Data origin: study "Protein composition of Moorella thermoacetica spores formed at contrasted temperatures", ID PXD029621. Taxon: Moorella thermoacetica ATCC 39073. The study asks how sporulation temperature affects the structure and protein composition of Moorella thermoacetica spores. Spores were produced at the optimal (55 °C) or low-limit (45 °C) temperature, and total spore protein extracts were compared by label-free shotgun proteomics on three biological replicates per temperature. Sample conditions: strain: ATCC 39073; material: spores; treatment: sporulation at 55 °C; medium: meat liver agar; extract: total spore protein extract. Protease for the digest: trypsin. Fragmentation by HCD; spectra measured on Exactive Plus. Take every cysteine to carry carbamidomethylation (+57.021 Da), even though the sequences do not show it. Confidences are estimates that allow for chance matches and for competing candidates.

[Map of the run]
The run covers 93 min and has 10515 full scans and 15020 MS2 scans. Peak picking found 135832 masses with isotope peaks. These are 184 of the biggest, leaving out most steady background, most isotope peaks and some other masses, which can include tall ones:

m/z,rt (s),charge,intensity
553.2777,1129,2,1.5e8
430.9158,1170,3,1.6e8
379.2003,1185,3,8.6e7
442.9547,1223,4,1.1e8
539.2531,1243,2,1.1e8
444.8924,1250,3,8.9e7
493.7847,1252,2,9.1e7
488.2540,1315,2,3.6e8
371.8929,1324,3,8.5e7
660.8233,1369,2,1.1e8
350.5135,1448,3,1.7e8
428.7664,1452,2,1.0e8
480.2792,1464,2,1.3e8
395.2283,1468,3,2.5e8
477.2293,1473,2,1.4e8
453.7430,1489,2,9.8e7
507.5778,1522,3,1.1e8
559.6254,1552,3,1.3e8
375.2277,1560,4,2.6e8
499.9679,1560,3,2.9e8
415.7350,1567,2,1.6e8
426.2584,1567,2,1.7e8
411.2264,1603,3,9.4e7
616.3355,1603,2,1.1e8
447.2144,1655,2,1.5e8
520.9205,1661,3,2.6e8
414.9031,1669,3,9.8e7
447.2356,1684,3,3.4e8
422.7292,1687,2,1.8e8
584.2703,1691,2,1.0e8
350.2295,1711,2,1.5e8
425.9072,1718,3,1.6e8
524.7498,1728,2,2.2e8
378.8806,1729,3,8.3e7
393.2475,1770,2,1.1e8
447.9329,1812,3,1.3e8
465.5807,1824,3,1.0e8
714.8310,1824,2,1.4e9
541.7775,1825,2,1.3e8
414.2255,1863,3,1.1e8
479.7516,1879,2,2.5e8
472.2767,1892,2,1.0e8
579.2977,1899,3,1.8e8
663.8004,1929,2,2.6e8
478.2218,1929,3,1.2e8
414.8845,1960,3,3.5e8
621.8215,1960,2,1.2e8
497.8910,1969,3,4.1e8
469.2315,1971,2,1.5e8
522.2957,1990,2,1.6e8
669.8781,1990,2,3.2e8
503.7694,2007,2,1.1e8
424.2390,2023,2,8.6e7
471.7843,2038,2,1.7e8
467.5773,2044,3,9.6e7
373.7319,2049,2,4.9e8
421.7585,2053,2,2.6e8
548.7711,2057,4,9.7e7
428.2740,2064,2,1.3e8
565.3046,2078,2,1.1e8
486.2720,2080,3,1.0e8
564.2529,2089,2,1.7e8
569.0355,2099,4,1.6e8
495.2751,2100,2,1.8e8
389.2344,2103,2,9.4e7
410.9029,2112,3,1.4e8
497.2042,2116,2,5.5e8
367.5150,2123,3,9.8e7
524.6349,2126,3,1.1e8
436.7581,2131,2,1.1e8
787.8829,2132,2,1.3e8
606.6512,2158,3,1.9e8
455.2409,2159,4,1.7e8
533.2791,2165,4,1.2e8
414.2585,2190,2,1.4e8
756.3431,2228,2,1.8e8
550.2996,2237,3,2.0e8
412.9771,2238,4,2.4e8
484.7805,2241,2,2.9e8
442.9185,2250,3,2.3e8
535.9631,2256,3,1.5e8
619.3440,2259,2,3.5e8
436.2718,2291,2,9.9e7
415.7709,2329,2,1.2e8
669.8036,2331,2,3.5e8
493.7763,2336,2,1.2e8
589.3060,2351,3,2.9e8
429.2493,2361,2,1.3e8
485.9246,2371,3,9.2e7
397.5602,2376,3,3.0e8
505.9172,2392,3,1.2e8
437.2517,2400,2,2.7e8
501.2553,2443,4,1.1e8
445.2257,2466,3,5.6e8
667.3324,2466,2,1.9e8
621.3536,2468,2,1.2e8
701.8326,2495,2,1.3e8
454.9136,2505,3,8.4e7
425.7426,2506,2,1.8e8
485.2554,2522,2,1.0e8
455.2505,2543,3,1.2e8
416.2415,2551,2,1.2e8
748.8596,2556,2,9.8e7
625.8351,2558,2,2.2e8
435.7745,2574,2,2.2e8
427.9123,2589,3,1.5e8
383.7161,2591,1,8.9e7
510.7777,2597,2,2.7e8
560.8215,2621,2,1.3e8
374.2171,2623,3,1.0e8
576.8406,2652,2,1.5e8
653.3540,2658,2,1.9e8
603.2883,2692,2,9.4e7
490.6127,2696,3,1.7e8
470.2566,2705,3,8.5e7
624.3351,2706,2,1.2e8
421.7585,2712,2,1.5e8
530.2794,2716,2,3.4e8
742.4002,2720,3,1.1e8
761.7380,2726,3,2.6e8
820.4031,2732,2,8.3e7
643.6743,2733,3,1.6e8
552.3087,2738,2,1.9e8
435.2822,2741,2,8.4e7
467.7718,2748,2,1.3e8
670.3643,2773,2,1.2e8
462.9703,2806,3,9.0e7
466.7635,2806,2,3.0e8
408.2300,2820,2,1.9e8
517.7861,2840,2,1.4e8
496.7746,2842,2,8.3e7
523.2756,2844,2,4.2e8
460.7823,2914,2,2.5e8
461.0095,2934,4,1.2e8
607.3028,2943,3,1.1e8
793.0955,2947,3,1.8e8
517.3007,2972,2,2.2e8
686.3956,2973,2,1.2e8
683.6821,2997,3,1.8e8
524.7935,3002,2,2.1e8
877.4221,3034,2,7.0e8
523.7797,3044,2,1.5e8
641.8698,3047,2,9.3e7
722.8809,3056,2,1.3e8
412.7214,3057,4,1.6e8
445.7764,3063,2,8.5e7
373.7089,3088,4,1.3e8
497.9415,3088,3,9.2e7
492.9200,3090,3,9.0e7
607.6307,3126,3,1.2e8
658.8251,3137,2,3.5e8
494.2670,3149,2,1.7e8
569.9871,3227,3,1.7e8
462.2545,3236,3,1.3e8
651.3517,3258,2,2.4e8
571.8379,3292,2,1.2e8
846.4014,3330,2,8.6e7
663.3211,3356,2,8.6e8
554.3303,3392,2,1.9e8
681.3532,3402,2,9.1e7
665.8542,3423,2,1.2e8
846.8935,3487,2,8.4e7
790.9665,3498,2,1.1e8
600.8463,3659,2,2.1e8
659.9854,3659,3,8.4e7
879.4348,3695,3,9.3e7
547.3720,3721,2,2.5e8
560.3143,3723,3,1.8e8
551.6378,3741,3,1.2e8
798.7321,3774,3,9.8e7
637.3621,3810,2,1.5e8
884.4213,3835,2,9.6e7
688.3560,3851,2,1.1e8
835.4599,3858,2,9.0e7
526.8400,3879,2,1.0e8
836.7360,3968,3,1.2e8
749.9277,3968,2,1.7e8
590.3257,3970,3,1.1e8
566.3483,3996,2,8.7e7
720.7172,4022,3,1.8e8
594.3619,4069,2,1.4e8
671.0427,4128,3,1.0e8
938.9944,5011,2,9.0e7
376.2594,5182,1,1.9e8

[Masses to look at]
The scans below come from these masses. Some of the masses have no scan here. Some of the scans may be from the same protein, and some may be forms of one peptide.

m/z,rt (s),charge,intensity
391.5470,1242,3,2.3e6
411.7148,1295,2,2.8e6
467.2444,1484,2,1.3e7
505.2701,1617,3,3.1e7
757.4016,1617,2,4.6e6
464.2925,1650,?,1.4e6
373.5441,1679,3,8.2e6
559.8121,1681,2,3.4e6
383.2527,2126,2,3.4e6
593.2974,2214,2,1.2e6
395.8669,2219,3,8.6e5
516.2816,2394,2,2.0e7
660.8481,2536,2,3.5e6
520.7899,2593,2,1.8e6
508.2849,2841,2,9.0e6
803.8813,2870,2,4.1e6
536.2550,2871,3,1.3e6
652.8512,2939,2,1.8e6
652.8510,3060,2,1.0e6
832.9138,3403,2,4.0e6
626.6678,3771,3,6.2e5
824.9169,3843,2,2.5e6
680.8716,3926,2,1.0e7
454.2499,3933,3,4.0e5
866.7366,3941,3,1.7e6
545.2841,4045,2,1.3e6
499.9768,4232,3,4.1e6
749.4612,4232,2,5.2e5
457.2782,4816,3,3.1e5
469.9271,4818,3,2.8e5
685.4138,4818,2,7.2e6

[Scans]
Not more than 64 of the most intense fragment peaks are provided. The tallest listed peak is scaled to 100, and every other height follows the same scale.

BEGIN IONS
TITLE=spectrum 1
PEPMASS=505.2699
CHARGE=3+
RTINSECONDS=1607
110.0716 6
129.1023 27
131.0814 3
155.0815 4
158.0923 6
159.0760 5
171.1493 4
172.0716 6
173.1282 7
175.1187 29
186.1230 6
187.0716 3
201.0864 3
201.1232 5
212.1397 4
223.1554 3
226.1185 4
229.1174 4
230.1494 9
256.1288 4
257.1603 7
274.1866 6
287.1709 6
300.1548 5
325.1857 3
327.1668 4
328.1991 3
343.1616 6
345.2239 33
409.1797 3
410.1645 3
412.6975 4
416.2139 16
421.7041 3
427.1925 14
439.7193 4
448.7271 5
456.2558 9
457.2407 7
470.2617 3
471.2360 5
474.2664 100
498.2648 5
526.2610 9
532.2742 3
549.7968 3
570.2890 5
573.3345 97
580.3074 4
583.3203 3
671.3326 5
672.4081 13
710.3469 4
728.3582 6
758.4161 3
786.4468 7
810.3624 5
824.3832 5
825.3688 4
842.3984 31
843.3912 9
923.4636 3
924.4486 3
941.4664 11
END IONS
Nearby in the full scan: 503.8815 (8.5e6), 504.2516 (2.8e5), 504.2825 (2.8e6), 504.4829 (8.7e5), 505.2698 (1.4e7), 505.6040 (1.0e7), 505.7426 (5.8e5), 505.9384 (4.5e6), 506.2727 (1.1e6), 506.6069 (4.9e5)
Fragment matches: 131.08 int(GT-CO), 155.08 int(PG), 158.09 y1-NH3, 159.08 int(GT), 172.07 int(GN), 175.12 y1, 186.12 int(KG), 187.07 int(GE), 201.09 int(EA), 201.12 int(VE-CO), 212.14 b2-H2O, 229.12 int(VE), 230.15 b2, 256.13 int(PGT), 257.16 y2-NH3, 274.19 y2, 287.17 b3, 300.15 int(VEA), 327.17 b7-H2O^2, 328.20 y3-NH3, 345.22 y3, 412.70 b9-H2O^2, 416.21 b4, 421.70 b9^2, 427.19 int(PGTGN), 456.26 y4-H2O, 457.24 y4-NH3, 471.24 b10^2, 474.27 y4, 526.26 int(PGTGNV), 549.80 y11^2, 570.29 b6, 573.33 y5, 671.33 b7, 672.41 y6, 710.35 b8-H2O, 728.36 b8, 786.45 y7, 824.38 b9-H2O, 825.37 b9-NH3, 842.40 b9, 923.46 b10-H2O, 924.45 b10-NH3, 941.47 b10
Proposed peptides:
1. TKGEPGTGNVVEAVR [probable]
2. KTGEPGTGNVVEAVR [outside chance]
From: Pyridoxal 5'-phosphate synthase subunit PdxS (pdxS, Q2RMJ0)

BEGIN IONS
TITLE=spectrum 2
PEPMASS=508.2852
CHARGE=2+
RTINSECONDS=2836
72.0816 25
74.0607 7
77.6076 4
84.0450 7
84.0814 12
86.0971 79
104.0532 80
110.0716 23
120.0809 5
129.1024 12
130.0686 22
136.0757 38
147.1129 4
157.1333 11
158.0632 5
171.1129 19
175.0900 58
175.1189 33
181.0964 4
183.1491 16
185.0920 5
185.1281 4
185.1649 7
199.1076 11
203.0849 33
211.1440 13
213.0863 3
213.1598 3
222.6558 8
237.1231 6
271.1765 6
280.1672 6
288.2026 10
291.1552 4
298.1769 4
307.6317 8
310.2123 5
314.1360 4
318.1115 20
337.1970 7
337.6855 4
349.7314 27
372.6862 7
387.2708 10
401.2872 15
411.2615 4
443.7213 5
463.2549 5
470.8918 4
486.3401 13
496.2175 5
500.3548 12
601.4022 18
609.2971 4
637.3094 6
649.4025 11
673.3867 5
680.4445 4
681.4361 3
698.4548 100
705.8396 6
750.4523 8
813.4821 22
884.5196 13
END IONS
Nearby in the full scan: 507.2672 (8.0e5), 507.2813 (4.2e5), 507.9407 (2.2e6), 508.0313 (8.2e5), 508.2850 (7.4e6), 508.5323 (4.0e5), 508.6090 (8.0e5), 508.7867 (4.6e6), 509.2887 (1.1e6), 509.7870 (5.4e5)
Fragment matches: 72.08 imm V, 74.06 imm T, 86.10 imm L/I, 104.05 imm M, 171.11 int(PT-CO), 175.09 a2, 175.12 y1, 181.10 int(PT-H2O), 185.09 int(DP-CO), 185.16 int(VI-CO), 199.11 int(PT), 203.08 b2, 213.09 int(DP), 213.16 int(VI), 271.18 y2-NH3, 280.17 int(PTV-H2O), 288.20 y2, 298.18 int(PTV), 314.14 int(DPT), 318.11 b3, 349.73 y6^2, 401.29 y3, 411.26 int(PTVI), 500.35 y4, 601.40 y5, 680.44 y6-H2O, 698.45 y6, 813.48 y7, 884.52 y8
Proposed peptides:
1. MADPTVILR [secure]
From: Pyridoxal 5'-phosphate synthase subunit PdxS (pdxS, Q2RMJ0)
Likely co-fragmented peptide: HKDDIYTYVVLR [z=3] - 387.27 y3, 486.34 y4, 496.22 b4, 609.30 b5, 649.40 y5, 750.45 y6

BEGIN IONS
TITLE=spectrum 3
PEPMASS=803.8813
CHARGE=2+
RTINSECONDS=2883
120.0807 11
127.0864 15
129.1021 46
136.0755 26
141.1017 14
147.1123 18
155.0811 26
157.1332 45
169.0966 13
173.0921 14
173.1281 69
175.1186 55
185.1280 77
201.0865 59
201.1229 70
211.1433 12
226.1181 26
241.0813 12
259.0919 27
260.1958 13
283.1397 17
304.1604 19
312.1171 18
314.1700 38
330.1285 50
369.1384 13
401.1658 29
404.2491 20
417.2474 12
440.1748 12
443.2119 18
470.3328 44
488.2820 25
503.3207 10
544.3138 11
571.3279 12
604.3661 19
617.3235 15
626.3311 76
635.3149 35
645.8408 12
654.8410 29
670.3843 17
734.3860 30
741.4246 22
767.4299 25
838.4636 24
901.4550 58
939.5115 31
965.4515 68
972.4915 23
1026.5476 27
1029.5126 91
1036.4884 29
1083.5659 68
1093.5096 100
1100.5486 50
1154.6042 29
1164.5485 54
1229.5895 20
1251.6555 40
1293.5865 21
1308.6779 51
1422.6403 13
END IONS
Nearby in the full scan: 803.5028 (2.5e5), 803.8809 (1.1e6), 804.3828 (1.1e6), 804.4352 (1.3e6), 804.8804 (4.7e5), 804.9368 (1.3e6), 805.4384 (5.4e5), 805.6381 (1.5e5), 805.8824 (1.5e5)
Fragment matches: 157.13 a2, 175.12 y1, 185.13 b2, 304.16 y2, 312.12 int(AEE-H2O), 314.17 b3, 330.13 int(AEE), 401.17 int(AEEA), 417.25 y3, 443.21 b4, 488.28 y4, 635.31 y5, 670.38 y6-CH4SO, 734.39 y6, 741.42 y7-CH4SO, 901.46 y8-CH4SO, 965.45 y8, 972.49 y9-CH4SO, 1029.51 y10-CH4SO, 1036.49 y9, 1093.51 y10, 1100.55 y11-CH4SO, 1164.55 y11, 1229.59 y12-CH4SO, 1293.59 y12, 1422.64 y13
Proposed peptides:
1. IAEEAGACAVM(ox)ALER [secure]
From: Pyridoxal 5'-phosphate synthase subunit PdxS (pdxS, Q2RMJ0)
Likely co-fragmented peptide: SIVGPAGSTAYTVGSIK [z=2] - 147.11 y1, 201.12 b2, 260.20 y2, 404.25 y4, 503.32 y5, 604.37 y6, 767.43 y7, 838.46 y8, 939.51 y9, 1026.55 y10, 1083.57 y11, 1154.60 y12, 1251.66 y13, 1308.68 y14

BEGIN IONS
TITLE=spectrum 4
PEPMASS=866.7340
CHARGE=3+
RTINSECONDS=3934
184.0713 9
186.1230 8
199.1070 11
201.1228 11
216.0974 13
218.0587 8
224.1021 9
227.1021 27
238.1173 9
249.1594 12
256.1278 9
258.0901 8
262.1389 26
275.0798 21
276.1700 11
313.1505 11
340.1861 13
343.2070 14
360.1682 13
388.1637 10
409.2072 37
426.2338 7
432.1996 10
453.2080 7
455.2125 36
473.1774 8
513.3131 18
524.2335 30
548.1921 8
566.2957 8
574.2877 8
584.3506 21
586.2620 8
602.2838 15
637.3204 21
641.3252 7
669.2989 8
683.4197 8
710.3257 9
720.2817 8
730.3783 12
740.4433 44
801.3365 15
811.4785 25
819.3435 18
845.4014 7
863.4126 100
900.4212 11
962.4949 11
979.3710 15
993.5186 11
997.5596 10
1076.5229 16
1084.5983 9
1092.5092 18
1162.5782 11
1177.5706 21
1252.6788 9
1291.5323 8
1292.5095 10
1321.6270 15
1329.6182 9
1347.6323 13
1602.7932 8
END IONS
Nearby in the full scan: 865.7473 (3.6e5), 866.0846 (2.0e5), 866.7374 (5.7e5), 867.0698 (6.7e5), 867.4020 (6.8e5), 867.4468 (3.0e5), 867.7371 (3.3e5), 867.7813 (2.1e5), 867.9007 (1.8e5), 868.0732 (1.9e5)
Fragment matches: none made
Proposed peptides: unknown

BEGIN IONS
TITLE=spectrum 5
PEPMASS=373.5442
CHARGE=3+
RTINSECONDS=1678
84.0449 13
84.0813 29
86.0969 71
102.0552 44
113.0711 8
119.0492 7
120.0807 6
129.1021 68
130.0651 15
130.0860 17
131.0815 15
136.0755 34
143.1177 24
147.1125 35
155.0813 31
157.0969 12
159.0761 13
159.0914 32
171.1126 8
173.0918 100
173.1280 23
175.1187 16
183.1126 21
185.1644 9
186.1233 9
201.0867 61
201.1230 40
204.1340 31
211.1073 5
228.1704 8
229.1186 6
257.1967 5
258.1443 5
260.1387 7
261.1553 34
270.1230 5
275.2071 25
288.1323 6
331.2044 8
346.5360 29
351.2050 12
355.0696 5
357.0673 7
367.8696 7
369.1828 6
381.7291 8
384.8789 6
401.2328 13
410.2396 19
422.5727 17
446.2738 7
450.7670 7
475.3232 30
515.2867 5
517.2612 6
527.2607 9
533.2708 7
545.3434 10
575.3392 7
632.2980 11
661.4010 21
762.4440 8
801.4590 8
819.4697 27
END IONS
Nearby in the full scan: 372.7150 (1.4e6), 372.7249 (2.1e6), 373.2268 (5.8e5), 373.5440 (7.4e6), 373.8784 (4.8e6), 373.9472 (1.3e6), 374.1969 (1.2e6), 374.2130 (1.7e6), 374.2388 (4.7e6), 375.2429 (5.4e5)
Fragment matches: 84.04 imm E-H2O, 84.08 imm K-NH3, 102.06 imm E, 129.10 y1-H2O, 130.09 y1-NH3, 147.11 y1, 159.09 imm W, 173.09 a2, 201.09 b2, 257.20 y2-H2O, 258.14 int(VGT), 275.21 y2, 331.20 y5^2, 367.87 precursor-NH3^3, 381.73 y6^2, 401.23 y7-H2O^2, 410.24 y7^2, 450.77 y8-H2O^2, 475.32 y4, 515.29 y9-H2O^2, 661.40 y5, 762.44 y6, 801.46 y7-H2O, 819.47 y7
Proposed peptides:
1. AEVGTWTVKK [secure]
From: Pyridoxal 5'-phosphate synthase subunit PdxS (pdxS, Q2RMJ0)

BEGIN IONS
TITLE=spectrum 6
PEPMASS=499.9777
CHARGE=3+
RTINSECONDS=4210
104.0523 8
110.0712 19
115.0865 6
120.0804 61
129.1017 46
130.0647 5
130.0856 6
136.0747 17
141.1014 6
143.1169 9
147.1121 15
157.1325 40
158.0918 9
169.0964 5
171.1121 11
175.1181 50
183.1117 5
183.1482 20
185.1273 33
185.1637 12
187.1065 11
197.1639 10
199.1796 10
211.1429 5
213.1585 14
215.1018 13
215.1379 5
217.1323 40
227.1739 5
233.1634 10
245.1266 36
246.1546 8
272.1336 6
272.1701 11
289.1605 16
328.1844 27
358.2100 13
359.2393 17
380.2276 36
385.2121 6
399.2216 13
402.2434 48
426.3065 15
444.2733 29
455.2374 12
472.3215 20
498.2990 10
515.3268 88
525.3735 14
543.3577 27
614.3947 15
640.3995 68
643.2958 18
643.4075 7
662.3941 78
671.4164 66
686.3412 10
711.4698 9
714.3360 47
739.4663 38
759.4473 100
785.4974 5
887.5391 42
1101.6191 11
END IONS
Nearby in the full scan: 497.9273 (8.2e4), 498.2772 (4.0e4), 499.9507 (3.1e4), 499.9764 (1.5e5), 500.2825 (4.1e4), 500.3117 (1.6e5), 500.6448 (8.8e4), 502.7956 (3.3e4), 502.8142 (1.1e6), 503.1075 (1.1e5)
Fragment matches: 120.08 imm F, 157.13 int(LA-CO), 158.09 y1-NH3, 175.12 y1, 185.13 int(LA), 185.16 int(IV-CO), 187.11 int(VD-CO), 199.18 int(LL-CO), 213.16 int(IV), 215.10 int(VD), 217.13 int(PF-CO), 227.17 int(LL), 245.13 int(PF), 272.13 y2-NH3, 289.16 y2, 328.18 int(IVD), 358.21 int(PFL), 380.23 y6^2, 399.22 int(AIVD), 402.24 y3, 426.31 b4, 498.30 y4-NH3, 515.33 y4, 525.37 b5, 640.40 b6, 662.39 y5, 711.47 a7, 739.47 b7, 759.45 y6
Proposed peptides:
1. KLAIVDVPFLLNR [secure]
From: Metal dependent phosphohydrolase (Moth_0272, Q2RLT2)
Likely co-fragmented peptide: HFAVMGALGAALLAR [z=3] - 246.15 y2, 359.24 y3, 455.24 b4, 472.32 y4, 543.36 y5, 614.39 y6, 643.30 b6, 671.42 y7, 714.34 b7

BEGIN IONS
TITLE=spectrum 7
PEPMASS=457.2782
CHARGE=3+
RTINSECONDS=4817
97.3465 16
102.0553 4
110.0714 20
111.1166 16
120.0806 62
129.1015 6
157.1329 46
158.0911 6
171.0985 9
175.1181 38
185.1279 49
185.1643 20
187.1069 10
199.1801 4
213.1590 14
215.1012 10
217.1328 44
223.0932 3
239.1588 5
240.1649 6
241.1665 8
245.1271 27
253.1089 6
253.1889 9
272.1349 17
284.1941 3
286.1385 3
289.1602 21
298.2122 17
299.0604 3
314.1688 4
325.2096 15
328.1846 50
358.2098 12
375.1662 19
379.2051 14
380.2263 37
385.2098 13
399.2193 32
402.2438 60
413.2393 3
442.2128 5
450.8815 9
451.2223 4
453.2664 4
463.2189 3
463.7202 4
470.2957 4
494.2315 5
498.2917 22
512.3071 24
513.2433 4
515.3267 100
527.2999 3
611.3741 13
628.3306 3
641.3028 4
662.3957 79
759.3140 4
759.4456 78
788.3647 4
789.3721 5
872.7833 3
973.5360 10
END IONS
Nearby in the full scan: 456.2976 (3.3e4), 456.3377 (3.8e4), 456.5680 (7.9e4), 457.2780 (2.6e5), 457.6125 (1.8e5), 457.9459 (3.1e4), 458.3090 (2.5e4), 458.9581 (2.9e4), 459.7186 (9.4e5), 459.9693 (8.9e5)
Compared with scan 6, the neutral mass is about 128.10 Da lighter. The peaks in common include scan 6's y1, y2, y3, y4, y5, y6 and y6^2. Moved by the same mass: that scan's b4 to 298.21 (b3 here), b6 to 512.31 (b5 here), b7 to 611.37 (b6 here).
Fragment matches: 120.08 imm F, 157.13 a2, 158.09 y1-NH3, 175.12 y1, 185.13 b2, 185.16 int(IV-CO), 187.11 int(VD-CO), 213.16 int(IV), 215.10 int(VD), 217.13 int(PF-CO), 245.13 int(PF), 272.13 y2-NH3, 284.19 int(AIV), 289.16 y2, 298.21 b3, 314.17 int(VDV), 328.18 int(IVD), 358.21 y9^3, 380.23 y6^2, 399.22 int(AIVD), 402.24 y3, 512.31 b5, 515.33 y4, 611.37 b6, 662.40 y5, 759.45 y6, 973.54 y8
Proposed peptides:
1. LAIVDVPFLLNR [secure]
From: Metal dependent phosphohydrolase (Moth_0272, Q2RLT2)

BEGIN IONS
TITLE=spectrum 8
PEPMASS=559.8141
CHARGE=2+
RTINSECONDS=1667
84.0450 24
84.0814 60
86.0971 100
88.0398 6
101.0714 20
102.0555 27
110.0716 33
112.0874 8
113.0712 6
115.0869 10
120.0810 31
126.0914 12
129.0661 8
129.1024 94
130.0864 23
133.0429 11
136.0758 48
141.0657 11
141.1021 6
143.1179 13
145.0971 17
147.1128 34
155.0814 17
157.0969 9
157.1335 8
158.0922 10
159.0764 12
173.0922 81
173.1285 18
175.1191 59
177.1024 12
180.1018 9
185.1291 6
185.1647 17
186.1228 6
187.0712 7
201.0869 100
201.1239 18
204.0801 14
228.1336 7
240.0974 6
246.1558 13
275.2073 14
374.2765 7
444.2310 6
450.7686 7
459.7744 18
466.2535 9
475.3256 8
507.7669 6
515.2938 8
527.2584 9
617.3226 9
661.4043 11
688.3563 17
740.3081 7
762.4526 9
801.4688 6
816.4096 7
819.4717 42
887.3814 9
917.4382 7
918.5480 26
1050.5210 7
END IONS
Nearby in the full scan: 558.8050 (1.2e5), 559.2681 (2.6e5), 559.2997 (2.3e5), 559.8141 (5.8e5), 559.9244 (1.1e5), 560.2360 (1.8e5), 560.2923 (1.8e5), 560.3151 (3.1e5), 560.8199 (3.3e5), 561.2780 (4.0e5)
The same neutral mass as scan 5, at another charge and at about the same time. Shared peaks include that scan's b2, y1, y2, y4, y5, y6 and y7.
Fragment matches: 84.05 imm E-H2O, 84.08 imm K-NH3, 102.06 imm E, 129.10 y1-H2O, 130.09 y1-NH3, 147.11 y1, 173.09 a2, 201.09 b2, 275.21 y2, 374.28 y3, 450.77 y8-H2O^2, 459.77 y8^2, 475.33 y4, 515.29 y9-H2O^2, 661.40 y5, 762.45 y6, 801.47 y7-H2O, 819.47 y7, 918.55 y8
Proposed peptides:
1. AEVGTWTVKK [secure]
From: Pyridoxal 5'-phosphate synthase subunit PdxS (pdxS, Q2RMJ0)

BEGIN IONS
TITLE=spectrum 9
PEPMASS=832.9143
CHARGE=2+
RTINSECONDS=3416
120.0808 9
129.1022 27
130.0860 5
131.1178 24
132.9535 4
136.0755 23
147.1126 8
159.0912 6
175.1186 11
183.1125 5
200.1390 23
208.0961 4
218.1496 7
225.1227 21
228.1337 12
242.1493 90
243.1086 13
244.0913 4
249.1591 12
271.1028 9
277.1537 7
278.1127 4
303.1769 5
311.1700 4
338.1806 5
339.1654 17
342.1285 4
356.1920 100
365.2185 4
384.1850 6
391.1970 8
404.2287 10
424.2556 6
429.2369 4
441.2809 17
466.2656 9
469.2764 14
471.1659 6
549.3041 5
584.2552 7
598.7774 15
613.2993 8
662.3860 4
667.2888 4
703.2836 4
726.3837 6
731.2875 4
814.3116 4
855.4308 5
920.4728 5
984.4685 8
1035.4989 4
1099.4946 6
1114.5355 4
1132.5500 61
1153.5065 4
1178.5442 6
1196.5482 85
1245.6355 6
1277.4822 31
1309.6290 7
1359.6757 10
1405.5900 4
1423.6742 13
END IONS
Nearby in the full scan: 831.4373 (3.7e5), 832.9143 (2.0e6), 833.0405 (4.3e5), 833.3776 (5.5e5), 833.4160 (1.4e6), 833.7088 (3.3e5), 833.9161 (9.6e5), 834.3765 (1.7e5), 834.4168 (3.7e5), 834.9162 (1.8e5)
Fragment matches: 120.08 imm F, 129.10 y1-H2O, 130.09 y1-NH3, 147.11 y1, 200.14 y2-H2O, 218.15 y2, 225.12 b2-NH3, 228.13 int(NL), 242.15 b2, 243.11 int(QN), 338.18 b3-H2O, 339.17 b3-NH3, 342.13 int(PDE), 356.19 b3, 365.22 y3, 441.28 a4, 466.27 y4, 469.28 b4, 549.30 b5-NH3, 584.26 int(PDEEL), 598.78 y10^2, 613.30 y5, 662.39 y6-CH4SO, 726.38 y6, 731.29 int(PDEELM(ox)), 855.43 y7, 920.47 y8-CH4SO, 984.47 y8, 1035.50 b9-NH3, 1099.49 y9, 1132.55 y10-CH4SO, 1178.54 y10-H2O, 1196.55 y10, 1245.64 y11-CH4SO, 1309.63 y11, 1359.68 y12-CH4SO, 1423.67 y12
Proposed peptides:
1. LQNLPDEELM(ox)TFAK [secure]
From: Pyridoxal 5'-phosphate synthase subunit PdxS (pdxS, Q2RMJ0)

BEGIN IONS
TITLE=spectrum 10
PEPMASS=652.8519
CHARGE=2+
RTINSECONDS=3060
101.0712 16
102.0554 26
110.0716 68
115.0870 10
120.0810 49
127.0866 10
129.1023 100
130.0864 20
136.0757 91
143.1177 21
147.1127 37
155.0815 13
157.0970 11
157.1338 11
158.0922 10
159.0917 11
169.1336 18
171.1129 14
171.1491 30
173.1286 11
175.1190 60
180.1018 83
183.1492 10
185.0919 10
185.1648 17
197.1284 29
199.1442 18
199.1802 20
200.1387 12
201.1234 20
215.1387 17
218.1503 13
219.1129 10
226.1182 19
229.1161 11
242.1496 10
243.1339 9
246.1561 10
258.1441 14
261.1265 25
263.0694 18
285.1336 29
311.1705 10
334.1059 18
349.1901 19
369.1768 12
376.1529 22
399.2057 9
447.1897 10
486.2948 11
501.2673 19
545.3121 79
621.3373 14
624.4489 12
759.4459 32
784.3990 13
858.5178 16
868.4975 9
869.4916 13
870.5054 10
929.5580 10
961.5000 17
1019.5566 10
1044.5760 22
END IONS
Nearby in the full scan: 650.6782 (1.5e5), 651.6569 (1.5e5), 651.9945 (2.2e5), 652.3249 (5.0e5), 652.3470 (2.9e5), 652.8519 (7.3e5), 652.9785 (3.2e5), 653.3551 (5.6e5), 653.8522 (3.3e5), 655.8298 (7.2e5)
Fragment matches: 129.10 y1-H2O, 130.09 y1-NH3, 147.11 y1, 197.13 b2-CH4SO, 200.14 y2-H2O, 201.12 y2-NH3, 218.15 y2, 261.13 b2, 334.11 int(M(ox)DA), 349.19 y3, 376.15 b3, 399.21 int(PVMA), 447.19 b4, 545.31 y5, 759.45 y7, 858.52 y8, 929.56 y9, 1044.58 y10
Proposed peptides:
1. IM(ox)DAVTIPVMAK [secure]
From: Pyridoxal 5'-phosphate synthase subunit PdxS (pdxS, Q2RMJ0)

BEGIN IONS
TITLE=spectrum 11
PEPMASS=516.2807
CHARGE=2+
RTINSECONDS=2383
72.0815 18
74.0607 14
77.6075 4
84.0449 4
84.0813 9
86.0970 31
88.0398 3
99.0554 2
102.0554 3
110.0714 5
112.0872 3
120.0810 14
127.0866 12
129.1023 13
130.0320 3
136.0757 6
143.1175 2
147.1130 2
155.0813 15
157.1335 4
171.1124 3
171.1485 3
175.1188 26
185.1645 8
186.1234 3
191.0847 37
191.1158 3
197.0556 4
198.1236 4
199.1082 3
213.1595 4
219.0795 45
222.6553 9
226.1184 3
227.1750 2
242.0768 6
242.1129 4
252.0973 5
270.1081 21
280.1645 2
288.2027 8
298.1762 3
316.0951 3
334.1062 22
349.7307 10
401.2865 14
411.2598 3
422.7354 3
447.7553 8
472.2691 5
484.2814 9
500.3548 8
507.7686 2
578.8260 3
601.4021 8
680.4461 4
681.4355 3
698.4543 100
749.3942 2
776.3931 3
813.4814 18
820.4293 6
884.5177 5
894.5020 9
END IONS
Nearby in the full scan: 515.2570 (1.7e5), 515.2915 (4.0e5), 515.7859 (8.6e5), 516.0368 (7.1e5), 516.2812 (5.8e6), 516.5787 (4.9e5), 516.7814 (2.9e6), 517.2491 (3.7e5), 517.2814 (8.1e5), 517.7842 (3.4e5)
Relative to scan 2, this peptide measures about 15.99 Da heavier. The peaks in common include scan 2's y2, y3, y4, y5, y6, y6^2, y7 and y8. Shifted by that mass: scan 2's b2 to 219.08, b3 to 334.11.
Fragment matches: 72.08 imm V, 74.06 imm T, 86.10 imm L/I, 88.04 imm D, 112.09 imm R-NH3, 155.08 b2-CH4SO, 171.11 int(PT-CO), 175.12 y1, 185.16 int(VI-CO), 191.08 a2, 199.11 int(PT), 213.16 int(VI), 219.08 b2, 227.18 int(IL), 270.11 b3-CH4SO, 280.16 int(PTV-H2O), 288.20 y2, 298.18 int(PTV), 316.10 b3-H2O, 334.11 b3, 349.73 y6^2, 401.29 y3, 411.26 int(PTVI), 484.28 precursor-CH4SO^2, 500.35 y4, 507.77 precursor-NH3^2, 601.40 y5, 680.45 y6-H2O, 698.45 y6, 813.48 y7, 884.52 y8
Proposed peptides:
1. M(ox)ADPTVILR [secure]
From: Pyridoxal 5'-phosphate synthase subunit PdxS (pdxS, Q2RMJ0)

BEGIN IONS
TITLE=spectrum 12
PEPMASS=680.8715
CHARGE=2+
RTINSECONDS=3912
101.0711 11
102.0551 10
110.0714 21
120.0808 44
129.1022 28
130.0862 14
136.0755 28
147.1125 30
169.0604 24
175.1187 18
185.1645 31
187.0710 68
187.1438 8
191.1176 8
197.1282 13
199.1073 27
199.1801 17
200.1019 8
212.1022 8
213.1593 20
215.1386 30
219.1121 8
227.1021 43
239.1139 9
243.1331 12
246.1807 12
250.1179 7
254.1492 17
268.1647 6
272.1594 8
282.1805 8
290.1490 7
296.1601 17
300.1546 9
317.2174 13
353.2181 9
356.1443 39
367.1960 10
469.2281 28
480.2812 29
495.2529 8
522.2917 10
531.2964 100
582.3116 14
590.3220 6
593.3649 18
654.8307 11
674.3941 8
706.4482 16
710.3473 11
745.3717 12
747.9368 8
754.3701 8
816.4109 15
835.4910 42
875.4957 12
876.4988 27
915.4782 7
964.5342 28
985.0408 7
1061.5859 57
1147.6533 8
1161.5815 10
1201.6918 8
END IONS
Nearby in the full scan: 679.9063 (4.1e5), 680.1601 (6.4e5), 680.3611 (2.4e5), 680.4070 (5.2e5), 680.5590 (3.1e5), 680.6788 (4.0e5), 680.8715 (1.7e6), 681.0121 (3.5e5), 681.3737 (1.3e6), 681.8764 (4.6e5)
Fragment matches: 102.06 a1, 129.10 y1-H2O, 130.09 y1-NH3, 136.08 imm Y, 147.11 y1, 169.06 b2-H2O, 187.07 b2, 199.11 int(PE-CO), 215.14 int(EI-CO), 227.10 int(PE), 243.13 int(EI), 246.18 y2, 268.16 int(GLP), 272.16 a3, 300.15 b3, 317.22 y3, 356.14 int(PEE), 469.23 int(LPEE), 480.28 y4, 522.29 y9-H2O^2, 531.30 y9^2, 582.31 int(PEEII), 593.36 y5, 706.45 y6, 745.37 int(PEEIIY), 835.49 y7, 964.53 y8, 1061.59 y9
Proposed peptides:
1. EGLPEEIIYAVK [secure]
From: Metal dependent phosphohydrolase (Moth_0272, Q2RLT2)

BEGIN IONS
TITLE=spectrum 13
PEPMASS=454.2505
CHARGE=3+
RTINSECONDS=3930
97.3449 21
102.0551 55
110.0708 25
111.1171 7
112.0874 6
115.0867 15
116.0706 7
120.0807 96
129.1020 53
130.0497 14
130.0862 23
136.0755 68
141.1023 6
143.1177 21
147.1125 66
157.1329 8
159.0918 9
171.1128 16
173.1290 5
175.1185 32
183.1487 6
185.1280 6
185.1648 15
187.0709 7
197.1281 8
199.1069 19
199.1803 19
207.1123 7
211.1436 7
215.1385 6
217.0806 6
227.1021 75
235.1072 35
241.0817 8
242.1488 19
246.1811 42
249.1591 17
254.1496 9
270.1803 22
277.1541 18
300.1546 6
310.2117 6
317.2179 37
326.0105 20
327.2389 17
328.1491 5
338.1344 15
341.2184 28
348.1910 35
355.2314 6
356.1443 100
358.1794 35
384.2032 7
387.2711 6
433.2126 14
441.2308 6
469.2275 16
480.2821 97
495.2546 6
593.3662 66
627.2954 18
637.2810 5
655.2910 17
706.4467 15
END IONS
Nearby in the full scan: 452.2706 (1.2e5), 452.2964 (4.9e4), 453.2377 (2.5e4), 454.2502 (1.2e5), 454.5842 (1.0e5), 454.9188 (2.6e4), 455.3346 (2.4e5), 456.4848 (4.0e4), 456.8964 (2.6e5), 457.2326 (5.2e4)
Same neutral mass as scan 12, at another charge and at about the same time. Recurring here: scan 12's b2, b3, y1, y2, y3, y4, y5 and y6.
Fragment matches: 102.06 a1, 129.10 y1-H2O, 130.09 y1-NH3, 136.08 imm Y, 147.11 y1, 187.07 b2, 246.18 y2, 300.15 b3, 317.22 y3, 338.13 int(PEE-H2O), 348.19 int(IYA), 356.14 int(PEE), 469.23 int(LPEE), 480.28 y4, 593.37 y5, 627.30 a6, 637.28 b6-H2O, 655.29 b6, 706.45 y6
Proposed peptides:
1. EGLPEEIIYAVK [secure]
From: Metal dependent phosphohydrolase (Moth_0272, Q2RLT2)

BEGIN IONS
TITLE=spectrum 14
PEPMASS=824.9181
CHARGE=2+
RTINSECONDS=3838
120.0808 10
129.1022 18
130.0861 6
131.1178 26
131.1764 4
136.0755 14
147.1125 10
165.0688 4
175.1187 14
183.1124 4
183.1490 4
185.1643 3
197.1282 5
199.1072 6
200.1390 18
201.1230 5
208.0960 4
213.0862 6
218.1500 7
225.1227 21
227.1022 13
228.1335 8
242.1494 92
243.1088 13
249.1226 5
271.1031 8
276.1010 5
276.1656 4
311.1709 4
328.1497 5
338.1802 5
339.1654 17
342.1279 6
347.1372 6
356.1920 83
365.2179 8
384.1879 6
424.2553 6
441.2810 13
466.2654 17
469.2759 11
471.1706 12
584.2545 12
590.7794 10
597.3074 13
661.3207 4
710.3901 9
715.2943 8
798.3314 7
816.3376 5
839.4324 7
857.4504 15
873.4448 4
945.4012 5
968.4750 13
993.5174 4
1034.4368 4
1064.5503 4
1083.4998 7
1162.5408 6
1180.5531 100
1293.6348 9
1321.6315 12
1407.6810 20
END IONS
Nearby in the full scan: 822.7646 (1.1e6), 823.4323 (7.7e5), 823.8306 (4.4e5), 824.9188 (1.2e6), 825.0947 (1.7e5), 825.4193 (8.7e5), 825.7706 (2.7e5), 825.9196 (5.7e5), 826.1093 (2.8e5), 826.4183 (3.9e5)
Compared with scan 9, the neutral mass is about 15.99 Da lighter. The peaks in common include scan 9's b2, b3, b4, y1, y2, y3 and y4. Moved by the same mass: that scan's y5 to 597.31, y6 to 710.39, y7 to 839.43, y8 to 968.48, y9 to 1083.50.
Fragment matches: 120.08 imm F, 129.10 y1-H2O, 130.09 y1-NH3, 147.11 y1, 200.14 y2-H2O, 201.12 y2-NH3, 213.09 int(PD), 218.15 y2, 225.12 b2-NH3, 228.13 int(NL), 242.15 b2, 243.11 int(QN), 249.12 int(TF), 338.18 b3-H2O, 339.17 b3-NH3, 342.13 int(PDE), 356.19 b3, 365.22 y3, 441.28 a4, 466.27 y4, 469.28 b4, 471.17 int(PDEE), 584.25 int(PDEEL), 590.78 y10^2, 597.31 y5, 710.39 y6, 715.29 int(PDEELM), 839.43 y7, 968.48 y8, 1083.50 y9, 1162.54 y10-H2O, 1180.55 y10, 1293.63 y11, 1407.68 y12
Proposed peptides:
1. LQNLPDEELMTFAK [secure]
From: Pyridoxal 5'-phosphate synthase subunit PdxS (pdxS, Q2RMJ0)

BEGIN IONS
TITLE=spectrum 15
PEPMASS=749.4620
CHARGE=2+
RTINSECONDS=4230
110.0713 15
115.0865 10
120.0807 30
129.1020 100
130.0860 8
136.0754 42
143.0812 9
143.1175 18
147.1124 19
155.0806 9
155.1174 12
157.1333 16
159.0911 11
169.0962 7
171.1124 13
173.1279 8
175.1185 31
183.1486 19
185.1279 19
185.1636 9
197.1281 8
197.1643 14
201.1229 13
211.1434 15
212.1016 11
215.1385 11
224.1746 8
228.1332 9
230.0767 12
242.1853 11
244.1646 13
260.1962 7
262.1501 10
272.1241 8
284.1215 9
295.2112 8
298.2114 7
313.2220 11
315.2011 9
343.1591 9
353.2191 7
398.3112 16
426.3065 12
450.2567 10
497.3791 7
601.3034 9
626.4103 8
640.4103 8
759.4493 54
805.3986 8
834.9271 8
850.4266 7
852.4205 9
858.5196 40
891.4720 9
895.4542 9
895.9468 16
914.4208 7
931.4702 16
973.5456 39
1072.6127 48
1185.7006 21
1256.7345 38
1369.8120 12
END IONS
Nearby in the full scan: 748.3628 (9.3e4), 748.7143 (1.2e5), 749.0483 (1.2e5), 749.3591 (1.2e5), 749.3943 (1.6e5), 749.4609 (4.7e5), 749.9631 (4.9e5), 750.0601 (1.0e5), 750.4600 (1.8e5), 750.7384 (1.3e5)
The same neutral mass as scan 6, at another charge and at about the same time. The peaks in common include scan 6's b4, y1 and y6.
Fragment matches: 120.08 imm F, 175.12 y1, 224.17 b2-H2O, 242.19 b2, 295.21 b3-H2O, 298.21 int(LAI), 313.22 b3, 398.31 a4, 426.31 b4, 759.45 y6, 858.52 y7, 973.55 y8, 1072.61 y9, 1185.70 y10, 1256.73 y11, 1369.81 y12
Proposed peptides:
1. KLAIVDVPFLLNR [secure]
From: Metal dependent phosphohydrolase (Moth_0272, Q2RLT2)

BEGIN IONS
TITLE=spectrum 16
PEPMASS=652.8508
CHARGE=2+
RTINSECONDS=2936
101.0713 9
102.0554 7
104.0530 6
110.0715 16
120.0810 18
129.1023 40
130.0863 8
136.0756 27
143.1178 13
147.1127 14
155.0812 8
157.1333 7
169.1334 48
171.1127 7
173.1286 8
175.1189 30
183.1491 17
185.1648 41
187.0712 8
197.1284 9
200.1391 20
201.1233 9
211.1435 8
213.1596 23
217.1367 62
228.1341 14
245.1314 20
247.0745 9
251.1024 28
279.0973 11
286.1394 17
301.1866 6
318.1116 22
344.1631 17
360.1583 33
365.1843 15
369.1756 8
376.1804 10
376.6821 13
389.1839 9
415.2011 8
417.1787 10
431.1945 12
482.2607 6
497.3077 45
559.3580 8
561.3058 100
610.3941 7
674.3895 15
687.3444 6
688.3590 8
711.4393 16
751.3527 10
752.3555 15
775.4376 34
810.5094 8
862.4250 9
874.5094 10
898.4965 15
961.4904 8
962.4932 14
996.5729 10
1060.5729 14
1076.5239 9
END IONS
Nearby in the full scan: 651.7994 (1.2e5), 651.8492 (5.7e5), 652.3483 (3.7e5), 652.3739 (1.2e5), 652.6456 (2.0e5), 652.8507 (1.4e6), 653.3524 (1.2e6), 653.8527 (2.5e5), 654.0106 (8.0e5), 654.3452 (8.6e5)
Fragment matches: 104.05 imm M, 129.10 y1-H2O, 130.09 y1-NH3, 147.11 y1, 200.14 y2-H2O, 201.12 y2-NH3, 217.14 a2, 245.13 b2, 286.14 int(DAV), 301.19 y3-CH4SO, 318.11 int(MDA), 344.16 int(PVM(ox)), 360.16 b3, 365.18 y3, 415.20 int(PVM(ox)A), 417.18 int(MDAV), 431.19 b4, 497.31 y5-CH4SO, 561.31 y5, 610.39 y6-CH4SO, 674.39 y6, 711.44 y7-CH4SO, 775.44 y7, 810.51 y8-CH4SO, 874.51 y8, 996.57 y10-CH4SO, 1060.57 y10
Proposed peptides:
1. IMDAVTIPVM(ox)AK [secure]
From: Pyridoxal 5'-phosphate synthase subunit PdxS (pdxS, Q2RMJ0)

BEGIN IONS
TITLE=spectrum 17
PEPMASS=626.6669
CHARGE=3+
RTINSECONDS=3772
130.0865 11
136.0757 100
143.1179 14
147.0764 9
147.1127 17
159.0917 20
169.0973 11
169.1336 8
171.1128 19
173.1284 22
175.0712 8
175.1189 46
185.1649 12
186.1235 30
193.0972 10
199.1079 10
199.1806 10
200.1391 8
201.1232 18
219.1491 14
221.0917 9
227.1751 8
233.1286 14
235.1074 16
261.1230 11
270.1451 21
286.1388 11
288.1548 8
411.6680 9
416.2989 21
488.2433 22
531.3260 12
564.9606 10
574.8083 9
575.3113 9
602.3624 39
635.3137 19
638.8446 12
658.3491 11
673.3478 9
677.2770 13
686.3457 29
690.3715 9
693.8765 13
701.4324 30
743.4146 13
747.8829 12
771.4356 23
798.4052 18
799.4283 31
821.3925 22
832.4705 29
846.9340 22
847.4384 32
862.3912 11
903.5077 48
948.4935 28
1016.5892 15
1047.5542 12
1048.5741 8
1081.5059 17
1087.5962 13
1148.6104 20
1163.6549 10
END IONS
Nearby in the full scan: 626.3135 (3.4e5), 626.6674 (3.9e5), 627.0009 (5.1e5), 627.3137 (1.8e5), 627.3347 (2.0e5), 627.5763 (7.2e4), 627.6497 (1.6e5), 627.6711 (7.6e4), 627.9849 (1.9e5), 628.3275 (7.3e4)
Fragment matches: none made
Proposed peptides: unassigned
Part of the spectrum fits: RIEESAIPYWFPTDR [z=3] - 175.12 y1, 488.24 y4, 635.31 y5, 686.35 b6, 799.43 b7, 821.39 y6, 1081.51 y8

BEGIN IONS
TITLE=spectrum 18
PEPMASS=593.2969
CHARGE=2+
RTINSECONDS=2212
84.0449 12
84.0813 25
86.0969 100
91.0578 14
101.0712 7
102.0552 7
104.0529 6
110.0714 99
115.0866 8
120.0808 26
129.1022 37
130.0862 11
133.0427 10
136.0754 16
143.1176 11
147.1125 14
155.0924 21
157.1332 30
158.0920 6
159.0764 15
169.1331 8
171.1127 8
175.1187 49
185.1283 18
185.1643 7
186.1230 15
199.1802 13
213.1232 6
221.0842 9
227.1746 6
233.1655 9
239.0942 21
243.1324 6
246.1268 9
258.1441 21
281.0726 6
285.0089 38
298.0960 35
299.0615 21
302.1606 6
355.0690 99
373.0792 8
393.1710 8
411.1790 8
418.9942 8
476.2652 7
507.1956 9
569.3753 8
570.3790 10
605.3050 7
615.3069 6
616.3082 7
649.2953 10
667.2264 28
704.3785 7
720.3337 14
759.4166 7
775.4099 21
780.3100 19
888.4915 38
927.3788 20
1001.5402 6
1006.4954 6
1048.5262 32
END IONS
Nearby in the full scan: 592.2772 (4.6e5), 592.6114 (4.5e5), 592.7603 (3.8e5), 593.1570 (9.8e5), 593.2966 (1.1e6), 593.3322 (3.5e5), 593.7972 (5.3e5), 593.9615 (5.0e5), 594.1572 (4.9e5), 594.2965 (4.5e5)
Fragment matches: 84.04 imm E-H2O, 86.10 imm L/I, 102.06 imm E, 104.05 imm M, 110.07 imm H, 133.04 imm C(cam), 158.09 y1-NH3, 175.12 y1, 298.10 b2, 393.17 b3-H2O, 411.18 b3, 476.27 y4, 605.31 y5, 704.38 y6, 775.41 y7, 888.49 y8, 1048.53 y9
Proposed peptides:
1. HCLAVEAVMR [secure]
From: Metal dependent phosphohydrolase (Moth_0272, Q2RLT2)
Likely co-fragmented peptide: TGVFICGCDR [z=2] - 159.08 b2, 258.14 b3, 507.20 y4, 667.23 y5, 780.31 y6, 927.38 y7

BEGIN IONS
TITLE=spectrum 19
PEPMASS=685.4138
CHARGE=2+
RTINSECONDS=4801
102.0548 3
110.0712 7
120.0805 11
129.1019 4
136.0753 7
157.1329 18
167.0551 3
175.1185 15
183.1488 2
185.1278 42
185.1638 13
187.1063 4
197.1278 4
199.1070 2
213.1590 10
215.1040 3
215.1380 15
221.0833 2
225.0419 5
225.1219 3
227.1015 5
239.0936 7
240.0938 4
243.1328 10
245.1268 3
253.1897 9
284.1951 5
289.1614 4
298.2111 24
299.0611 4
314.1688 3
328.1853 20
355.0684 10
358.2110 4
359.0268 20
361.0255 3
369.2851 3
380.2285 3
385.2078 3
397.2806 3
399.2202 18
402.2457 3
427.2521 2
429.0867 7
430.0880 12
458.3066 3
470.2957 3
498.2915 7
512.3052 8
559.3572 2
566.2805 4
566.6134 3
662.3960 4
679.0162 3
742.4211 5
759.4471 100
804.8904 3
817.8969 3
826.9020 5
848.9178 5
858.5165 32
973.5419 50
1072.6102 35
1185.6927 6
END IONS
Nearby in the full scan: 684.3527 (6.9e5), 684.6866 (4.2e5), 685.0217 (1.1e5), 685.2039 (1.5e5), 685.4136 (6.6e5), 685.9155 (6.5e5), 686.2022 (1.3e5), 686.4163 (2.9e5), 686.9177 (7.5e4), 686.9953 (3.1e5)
The same neutral mass as scan 7, in a different charge state and at about the same time. The peaks in common include scan 7's b5, y1, y2, y3, y5, y6, y6^2 and y8.
Fragment matches: 120.08 imm F, 157.13 a2, 175.12 y1, 185.13 b2, 185.16 int(IV-CO), 187.11 int(VD-CO), 197.13 int(VP), 213.16 int(IV), 215.10 int(VD), 245.13 int(PF), 284.20 int(AIV), 289.16 y2, 298.21 b3, 314.17 int(VDV), 328.19 int(IVD), 358.21 int(PFL), 369.29 a4, 380.23 y6^2, 397.28 b4, 399.22 int(AIVD), 402.25 y3, 427.25 int(IVDV), 512.31 b5, 662.40 y5, 742.42 y6-NH3, 759.45 y6, 858.52 y7, 973.54 y8, 1072.61 y9, 1185.69 y10
Proposed peptides:
1. LAIVDVPFLLNR [secure]
From: Metal dependent phosphohydrolase (Moth_0272, Q2RLT2)

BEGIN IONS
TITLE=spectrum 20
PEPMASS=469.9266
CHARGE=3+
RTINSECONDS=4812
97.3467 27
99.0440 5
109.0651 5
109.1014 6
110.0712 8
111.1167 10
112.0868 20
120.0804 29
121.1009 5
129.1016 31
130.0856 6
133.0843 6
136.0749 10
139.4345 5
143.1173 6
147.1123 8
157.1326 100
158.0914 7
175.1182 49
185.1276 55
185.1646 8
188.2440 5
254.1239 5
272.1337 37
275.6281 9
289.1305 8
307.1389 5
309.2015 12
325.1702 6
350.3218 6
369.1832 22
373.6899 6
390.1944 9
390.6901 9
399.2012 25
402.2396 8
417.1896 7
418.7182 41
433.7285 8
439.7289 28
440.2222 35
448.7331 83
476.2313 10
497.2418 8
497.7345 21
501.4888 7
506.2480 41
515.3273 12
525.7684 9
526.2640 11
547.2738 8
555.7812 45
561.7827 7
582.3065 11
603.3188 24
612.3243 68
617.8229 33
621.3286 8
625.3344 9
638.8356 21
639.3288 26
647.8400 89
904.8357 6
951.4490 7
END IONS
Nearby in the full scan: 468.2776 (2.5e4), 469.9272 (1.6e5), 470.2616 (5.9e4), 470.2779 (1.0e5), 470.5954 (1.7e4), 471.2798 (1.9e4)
Fragment matches: none made
Proposed peptides: no reliable match

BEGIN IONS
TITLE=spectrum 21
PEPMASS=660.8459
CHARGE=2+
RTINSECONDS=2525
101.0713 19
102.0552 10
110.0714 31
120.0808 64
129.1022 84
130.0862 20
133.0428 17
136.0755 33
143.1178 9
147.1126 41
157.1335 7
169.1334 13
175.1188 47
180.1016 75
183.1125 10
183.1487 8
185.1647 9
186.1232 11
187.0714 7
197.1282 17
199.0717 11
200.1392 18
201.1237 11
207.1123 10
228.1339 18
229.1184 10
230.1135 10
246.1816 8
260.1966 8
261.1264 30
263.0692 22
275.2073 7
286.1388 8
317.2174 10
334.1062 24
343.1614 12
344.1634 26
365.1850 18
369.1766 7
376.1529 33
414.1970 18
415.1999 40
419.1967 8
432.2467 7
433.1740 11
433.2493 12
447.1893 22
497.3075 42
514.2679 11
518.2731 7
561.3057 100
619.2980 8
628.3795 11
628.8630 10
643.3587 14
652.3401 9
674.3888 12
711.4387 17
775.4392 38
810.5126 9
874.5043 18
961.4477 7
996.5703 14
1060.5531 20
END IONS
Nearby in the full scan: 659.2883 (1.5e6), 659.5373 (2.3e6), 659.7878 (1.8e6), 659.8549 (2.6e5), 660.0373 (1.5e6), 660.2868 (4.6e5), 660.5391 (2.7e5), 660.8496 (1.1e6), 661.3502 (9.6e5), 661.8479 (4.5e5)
Relative to scan 10, the neutral mass is about 15.99 Da heavier. The peaks in common include scan 10's b2, b3, b4 and y1. Shifted by that mass: that scan's y3 to 365.19, y5 to 561.31, y7 to 775.44, y8 to 874.50.
Fragment matches: 129.10 y1-H2O, 130.09 y1-NH3, 147.11 y1, 197.13 b2-CH4SO, 200.14 y2-H2O, 201.12 y2-NH3, 261.13 b2, 286.14 int(DAV), 334.11 int(M(ox)DA), 344.16 int(PVM(ox)), 365.19 y3, 376.15 b3, 415.20 int(PVM(ox)A), 419.20 a4, 433.17 int(M(ox)DAV), 447.19 b4, 497.31 y5-CH4SO, 561.31 y5, 652.34 precursor-NH3^2, 674.39 y6, 711.44 y7-CH4SO, 775.44 y7, 810.51 y8-CH4SO, 874.50 y8, 996.57 y10-CH4SO
Proposed peptides:
1. IM(ox)DAVTIPVM(ox)AK [secure]
From: Pyridoxal 5'-phosphate synthase subunit PdxS (pdxS, Q2RMJ0)

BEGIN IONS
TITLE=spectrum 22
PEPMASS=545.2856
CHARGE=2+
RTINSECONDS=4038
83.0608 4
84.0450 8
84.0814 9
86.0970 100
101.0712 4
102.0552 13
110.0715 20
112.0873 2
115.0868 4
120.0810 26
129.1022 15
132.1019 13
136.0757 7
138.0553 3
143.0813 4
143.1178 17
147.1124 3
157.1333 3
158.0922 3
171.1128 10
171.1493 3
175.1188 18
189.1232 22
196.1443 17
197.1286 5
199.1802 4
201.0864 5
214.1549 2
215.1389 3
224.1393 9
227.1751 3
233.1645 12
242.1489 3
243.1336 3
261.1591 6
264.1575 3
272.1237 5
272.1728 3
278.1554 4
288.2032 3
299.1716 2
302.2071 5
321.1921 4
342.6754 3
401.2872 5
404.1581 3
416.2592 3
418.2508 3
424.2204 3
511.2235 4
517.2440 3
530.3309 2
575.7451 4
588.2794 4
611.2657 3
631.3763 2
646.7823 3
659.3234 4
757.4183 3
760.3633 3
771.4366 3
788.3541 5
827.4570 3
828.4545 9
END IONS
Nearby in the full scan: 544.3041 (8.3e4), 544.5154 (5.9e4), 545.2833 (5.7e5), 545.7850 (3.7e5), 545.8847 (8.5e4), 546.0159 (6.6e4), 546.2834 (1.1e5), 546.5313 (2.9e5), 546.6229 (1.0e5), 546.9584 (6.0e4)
Fragment matches: 84.05 imm E-H2O, 86.10 imm L/I, 101.07 imm Q, 102.06 imm E, 132.10 y1, 171.11 y2-H2O, 189.12 y2, 242.15 int(GIA), 272.12 int(AAE), 299.17 int(QGI), 302.21 y3, 404.16 b4, 517.24 b5, 588.28 b6, 659.32 b7, 760.36 a8, 788.35 b8
Proposed peptides:
1. AM(ox)QGIAAELGL [secure]
From: Metal dependent phosphohydrolase (Moth_0272, Q2RLT2)

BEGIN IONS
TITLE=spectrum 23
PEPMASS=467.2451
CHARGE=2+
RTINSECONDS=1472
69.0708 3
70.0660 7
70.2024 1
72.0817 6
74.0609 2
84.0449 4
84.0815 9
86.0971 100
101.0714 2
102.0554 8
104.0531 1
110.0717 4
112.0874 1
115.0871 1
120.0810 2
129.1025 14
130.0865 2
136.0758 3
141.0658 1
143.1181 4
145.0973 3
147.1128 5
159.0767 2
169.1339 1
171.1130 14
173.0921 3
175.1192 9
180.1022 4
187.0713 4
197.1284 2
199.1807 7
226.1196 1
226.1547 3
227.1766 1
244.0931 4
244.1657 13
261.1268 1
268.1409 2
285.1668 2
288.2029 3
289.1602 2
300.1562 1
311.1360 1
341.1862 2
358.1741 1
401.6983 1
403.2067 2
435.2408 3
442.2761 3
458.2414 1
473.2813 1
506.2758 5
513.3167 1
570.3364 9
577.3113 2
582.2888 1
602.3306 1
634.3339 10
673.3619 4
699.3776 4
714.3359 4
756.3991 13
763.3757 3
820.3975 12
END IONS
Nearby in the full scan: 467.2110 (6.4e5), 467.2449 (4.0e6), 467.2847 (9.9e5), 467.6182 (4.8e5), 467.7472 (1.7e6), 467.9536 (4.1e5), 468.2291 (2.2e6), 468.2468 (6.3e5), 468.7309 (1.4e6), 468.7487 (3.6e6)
Fragment matches: 84.04 imm E-H2O, 86.10 imm L/I, 102.06 imm E, 104.05 imm M, 112.09 imm R-NH3, 143.12 a2, 159.08 int(GE-CO), 171.11 b2, 175.12 y1, 187.07 int(GE), 244.09 int(GEG), 261.13 int(M(ox)I), 288.20 y2, 289.16 y5^2, 300.16 b3, 401.70 y8-H2O^2, 435.24 y3, 442.28 y4-CH4SO, 458.24 precursor-H2O^2, 506.28 y4, 513.32 y5-CH4SO, 570.34 y6-CH4SO, 577.31 y5, 582.29 b7-CH4SO, 634.33 y6, 699.38 y7-CH4SO, 756.40 y8-CH4SO, 763.38 y7, 820.40 y8
Proposed peptides:
1. IGEGAAM(ox)IR [secure]
From: Pyridoxal 5'-phosphate synthase subunit PdxS (pdxS, Q2RMJ0)

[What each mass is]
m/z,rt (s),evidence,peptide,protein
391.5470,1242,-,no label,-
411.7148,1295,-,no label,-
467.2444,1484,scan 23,IGEGAAM(ox)IR,pdxS
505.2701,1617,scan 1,TKGEPGTGNVVEAVR,pdxS
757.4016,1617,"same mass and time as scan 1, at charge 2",TKGEPGTGNVVEAVR,pdxS
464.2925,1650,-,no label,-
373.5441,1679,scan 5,AEVGTWTVKK,pdxS
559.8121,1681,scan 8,AEVGTWTVKK,pdxS
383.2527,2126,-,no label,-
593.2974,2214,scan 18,HCLAVEAVMR,Metal dependent phosphohydrolase (Q2RLT2)
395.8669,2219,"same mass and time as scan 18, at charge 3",HCLAVEAVMR,Metal dependent phosphohydrolase (Q2RLT2)
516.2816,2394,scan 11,M(ox)ADPTVILR,pdxS
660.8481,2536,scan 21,IM(ox)DAVTIPVM(ox)AK,pdxS
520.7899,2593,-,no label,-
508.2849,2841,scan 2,MADPTVILR,pdxS
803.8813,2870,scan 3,IAEEAGACAVM(ox)ALER,pdxS
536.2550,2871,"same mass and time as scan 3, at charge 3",IAEEAGACAVM(ox)ALER,pdxS
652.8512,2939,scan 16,IMDAVTIPVM(ox)AK,pdxS
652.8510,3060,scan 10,IM(ox)DAVTIPVMAK,pdxS
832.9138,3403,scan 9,LQNLPDEELM(ox)TFAK,pdxS
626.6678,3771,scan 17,no label,-
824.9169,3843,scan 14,LQNLPDEELMTFAK,pdxS
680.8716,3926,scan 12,EGLPEEIIYAVK,Metal dependent phosphohydrolase (Q2RLT2)
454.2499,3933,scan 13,EGLPEEIIYAVK,Metal dependent phosphohydrolase (Q2RLT2)
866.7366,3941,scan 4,no label,-
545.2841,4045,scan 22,AM(ox)QGIAAELGL,Metal dependent phosphohydrolase (Q2RLT2)
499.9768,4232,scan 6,KLAIVDVPFLLNR,Metal dependent phosphohydrolase (Q2RLT2)
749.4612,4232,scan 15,KLAIVDVPFLLNR,Metal dependent phosphohydrolase (Q2RLT2)
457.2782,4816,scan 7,LAIVDVPFLLNR,Metal dependent phosphohydrolase (Q2RLT2)
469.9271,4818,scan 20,no label,-
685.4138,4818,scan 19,LAIVDVPFLLNR,Metal dependent phosphohydrolase (Q2RLT2)

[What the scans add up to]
- Scans 1, 2, 3, 5, 8, 9, 10, 11, 14, 16, 21 and 23: 7 peptides of Pyridoxal 5'-phosphate synthase subunit PdxS (pdxS, Q2RMJ0). These scans cover residues 4-13, 35-49, 63-83, 141-164 and 176-189 of its 296 residues.
- Scans 6, 7, 12, 13, 15, 18, 19 and 22: 5 peptides of Metal dependent phosphohydrolase (Moth_0272, Q2RLT2). These scans cover residues 22-31, 76-87, 126-138 and 173-183 of its 183 residues.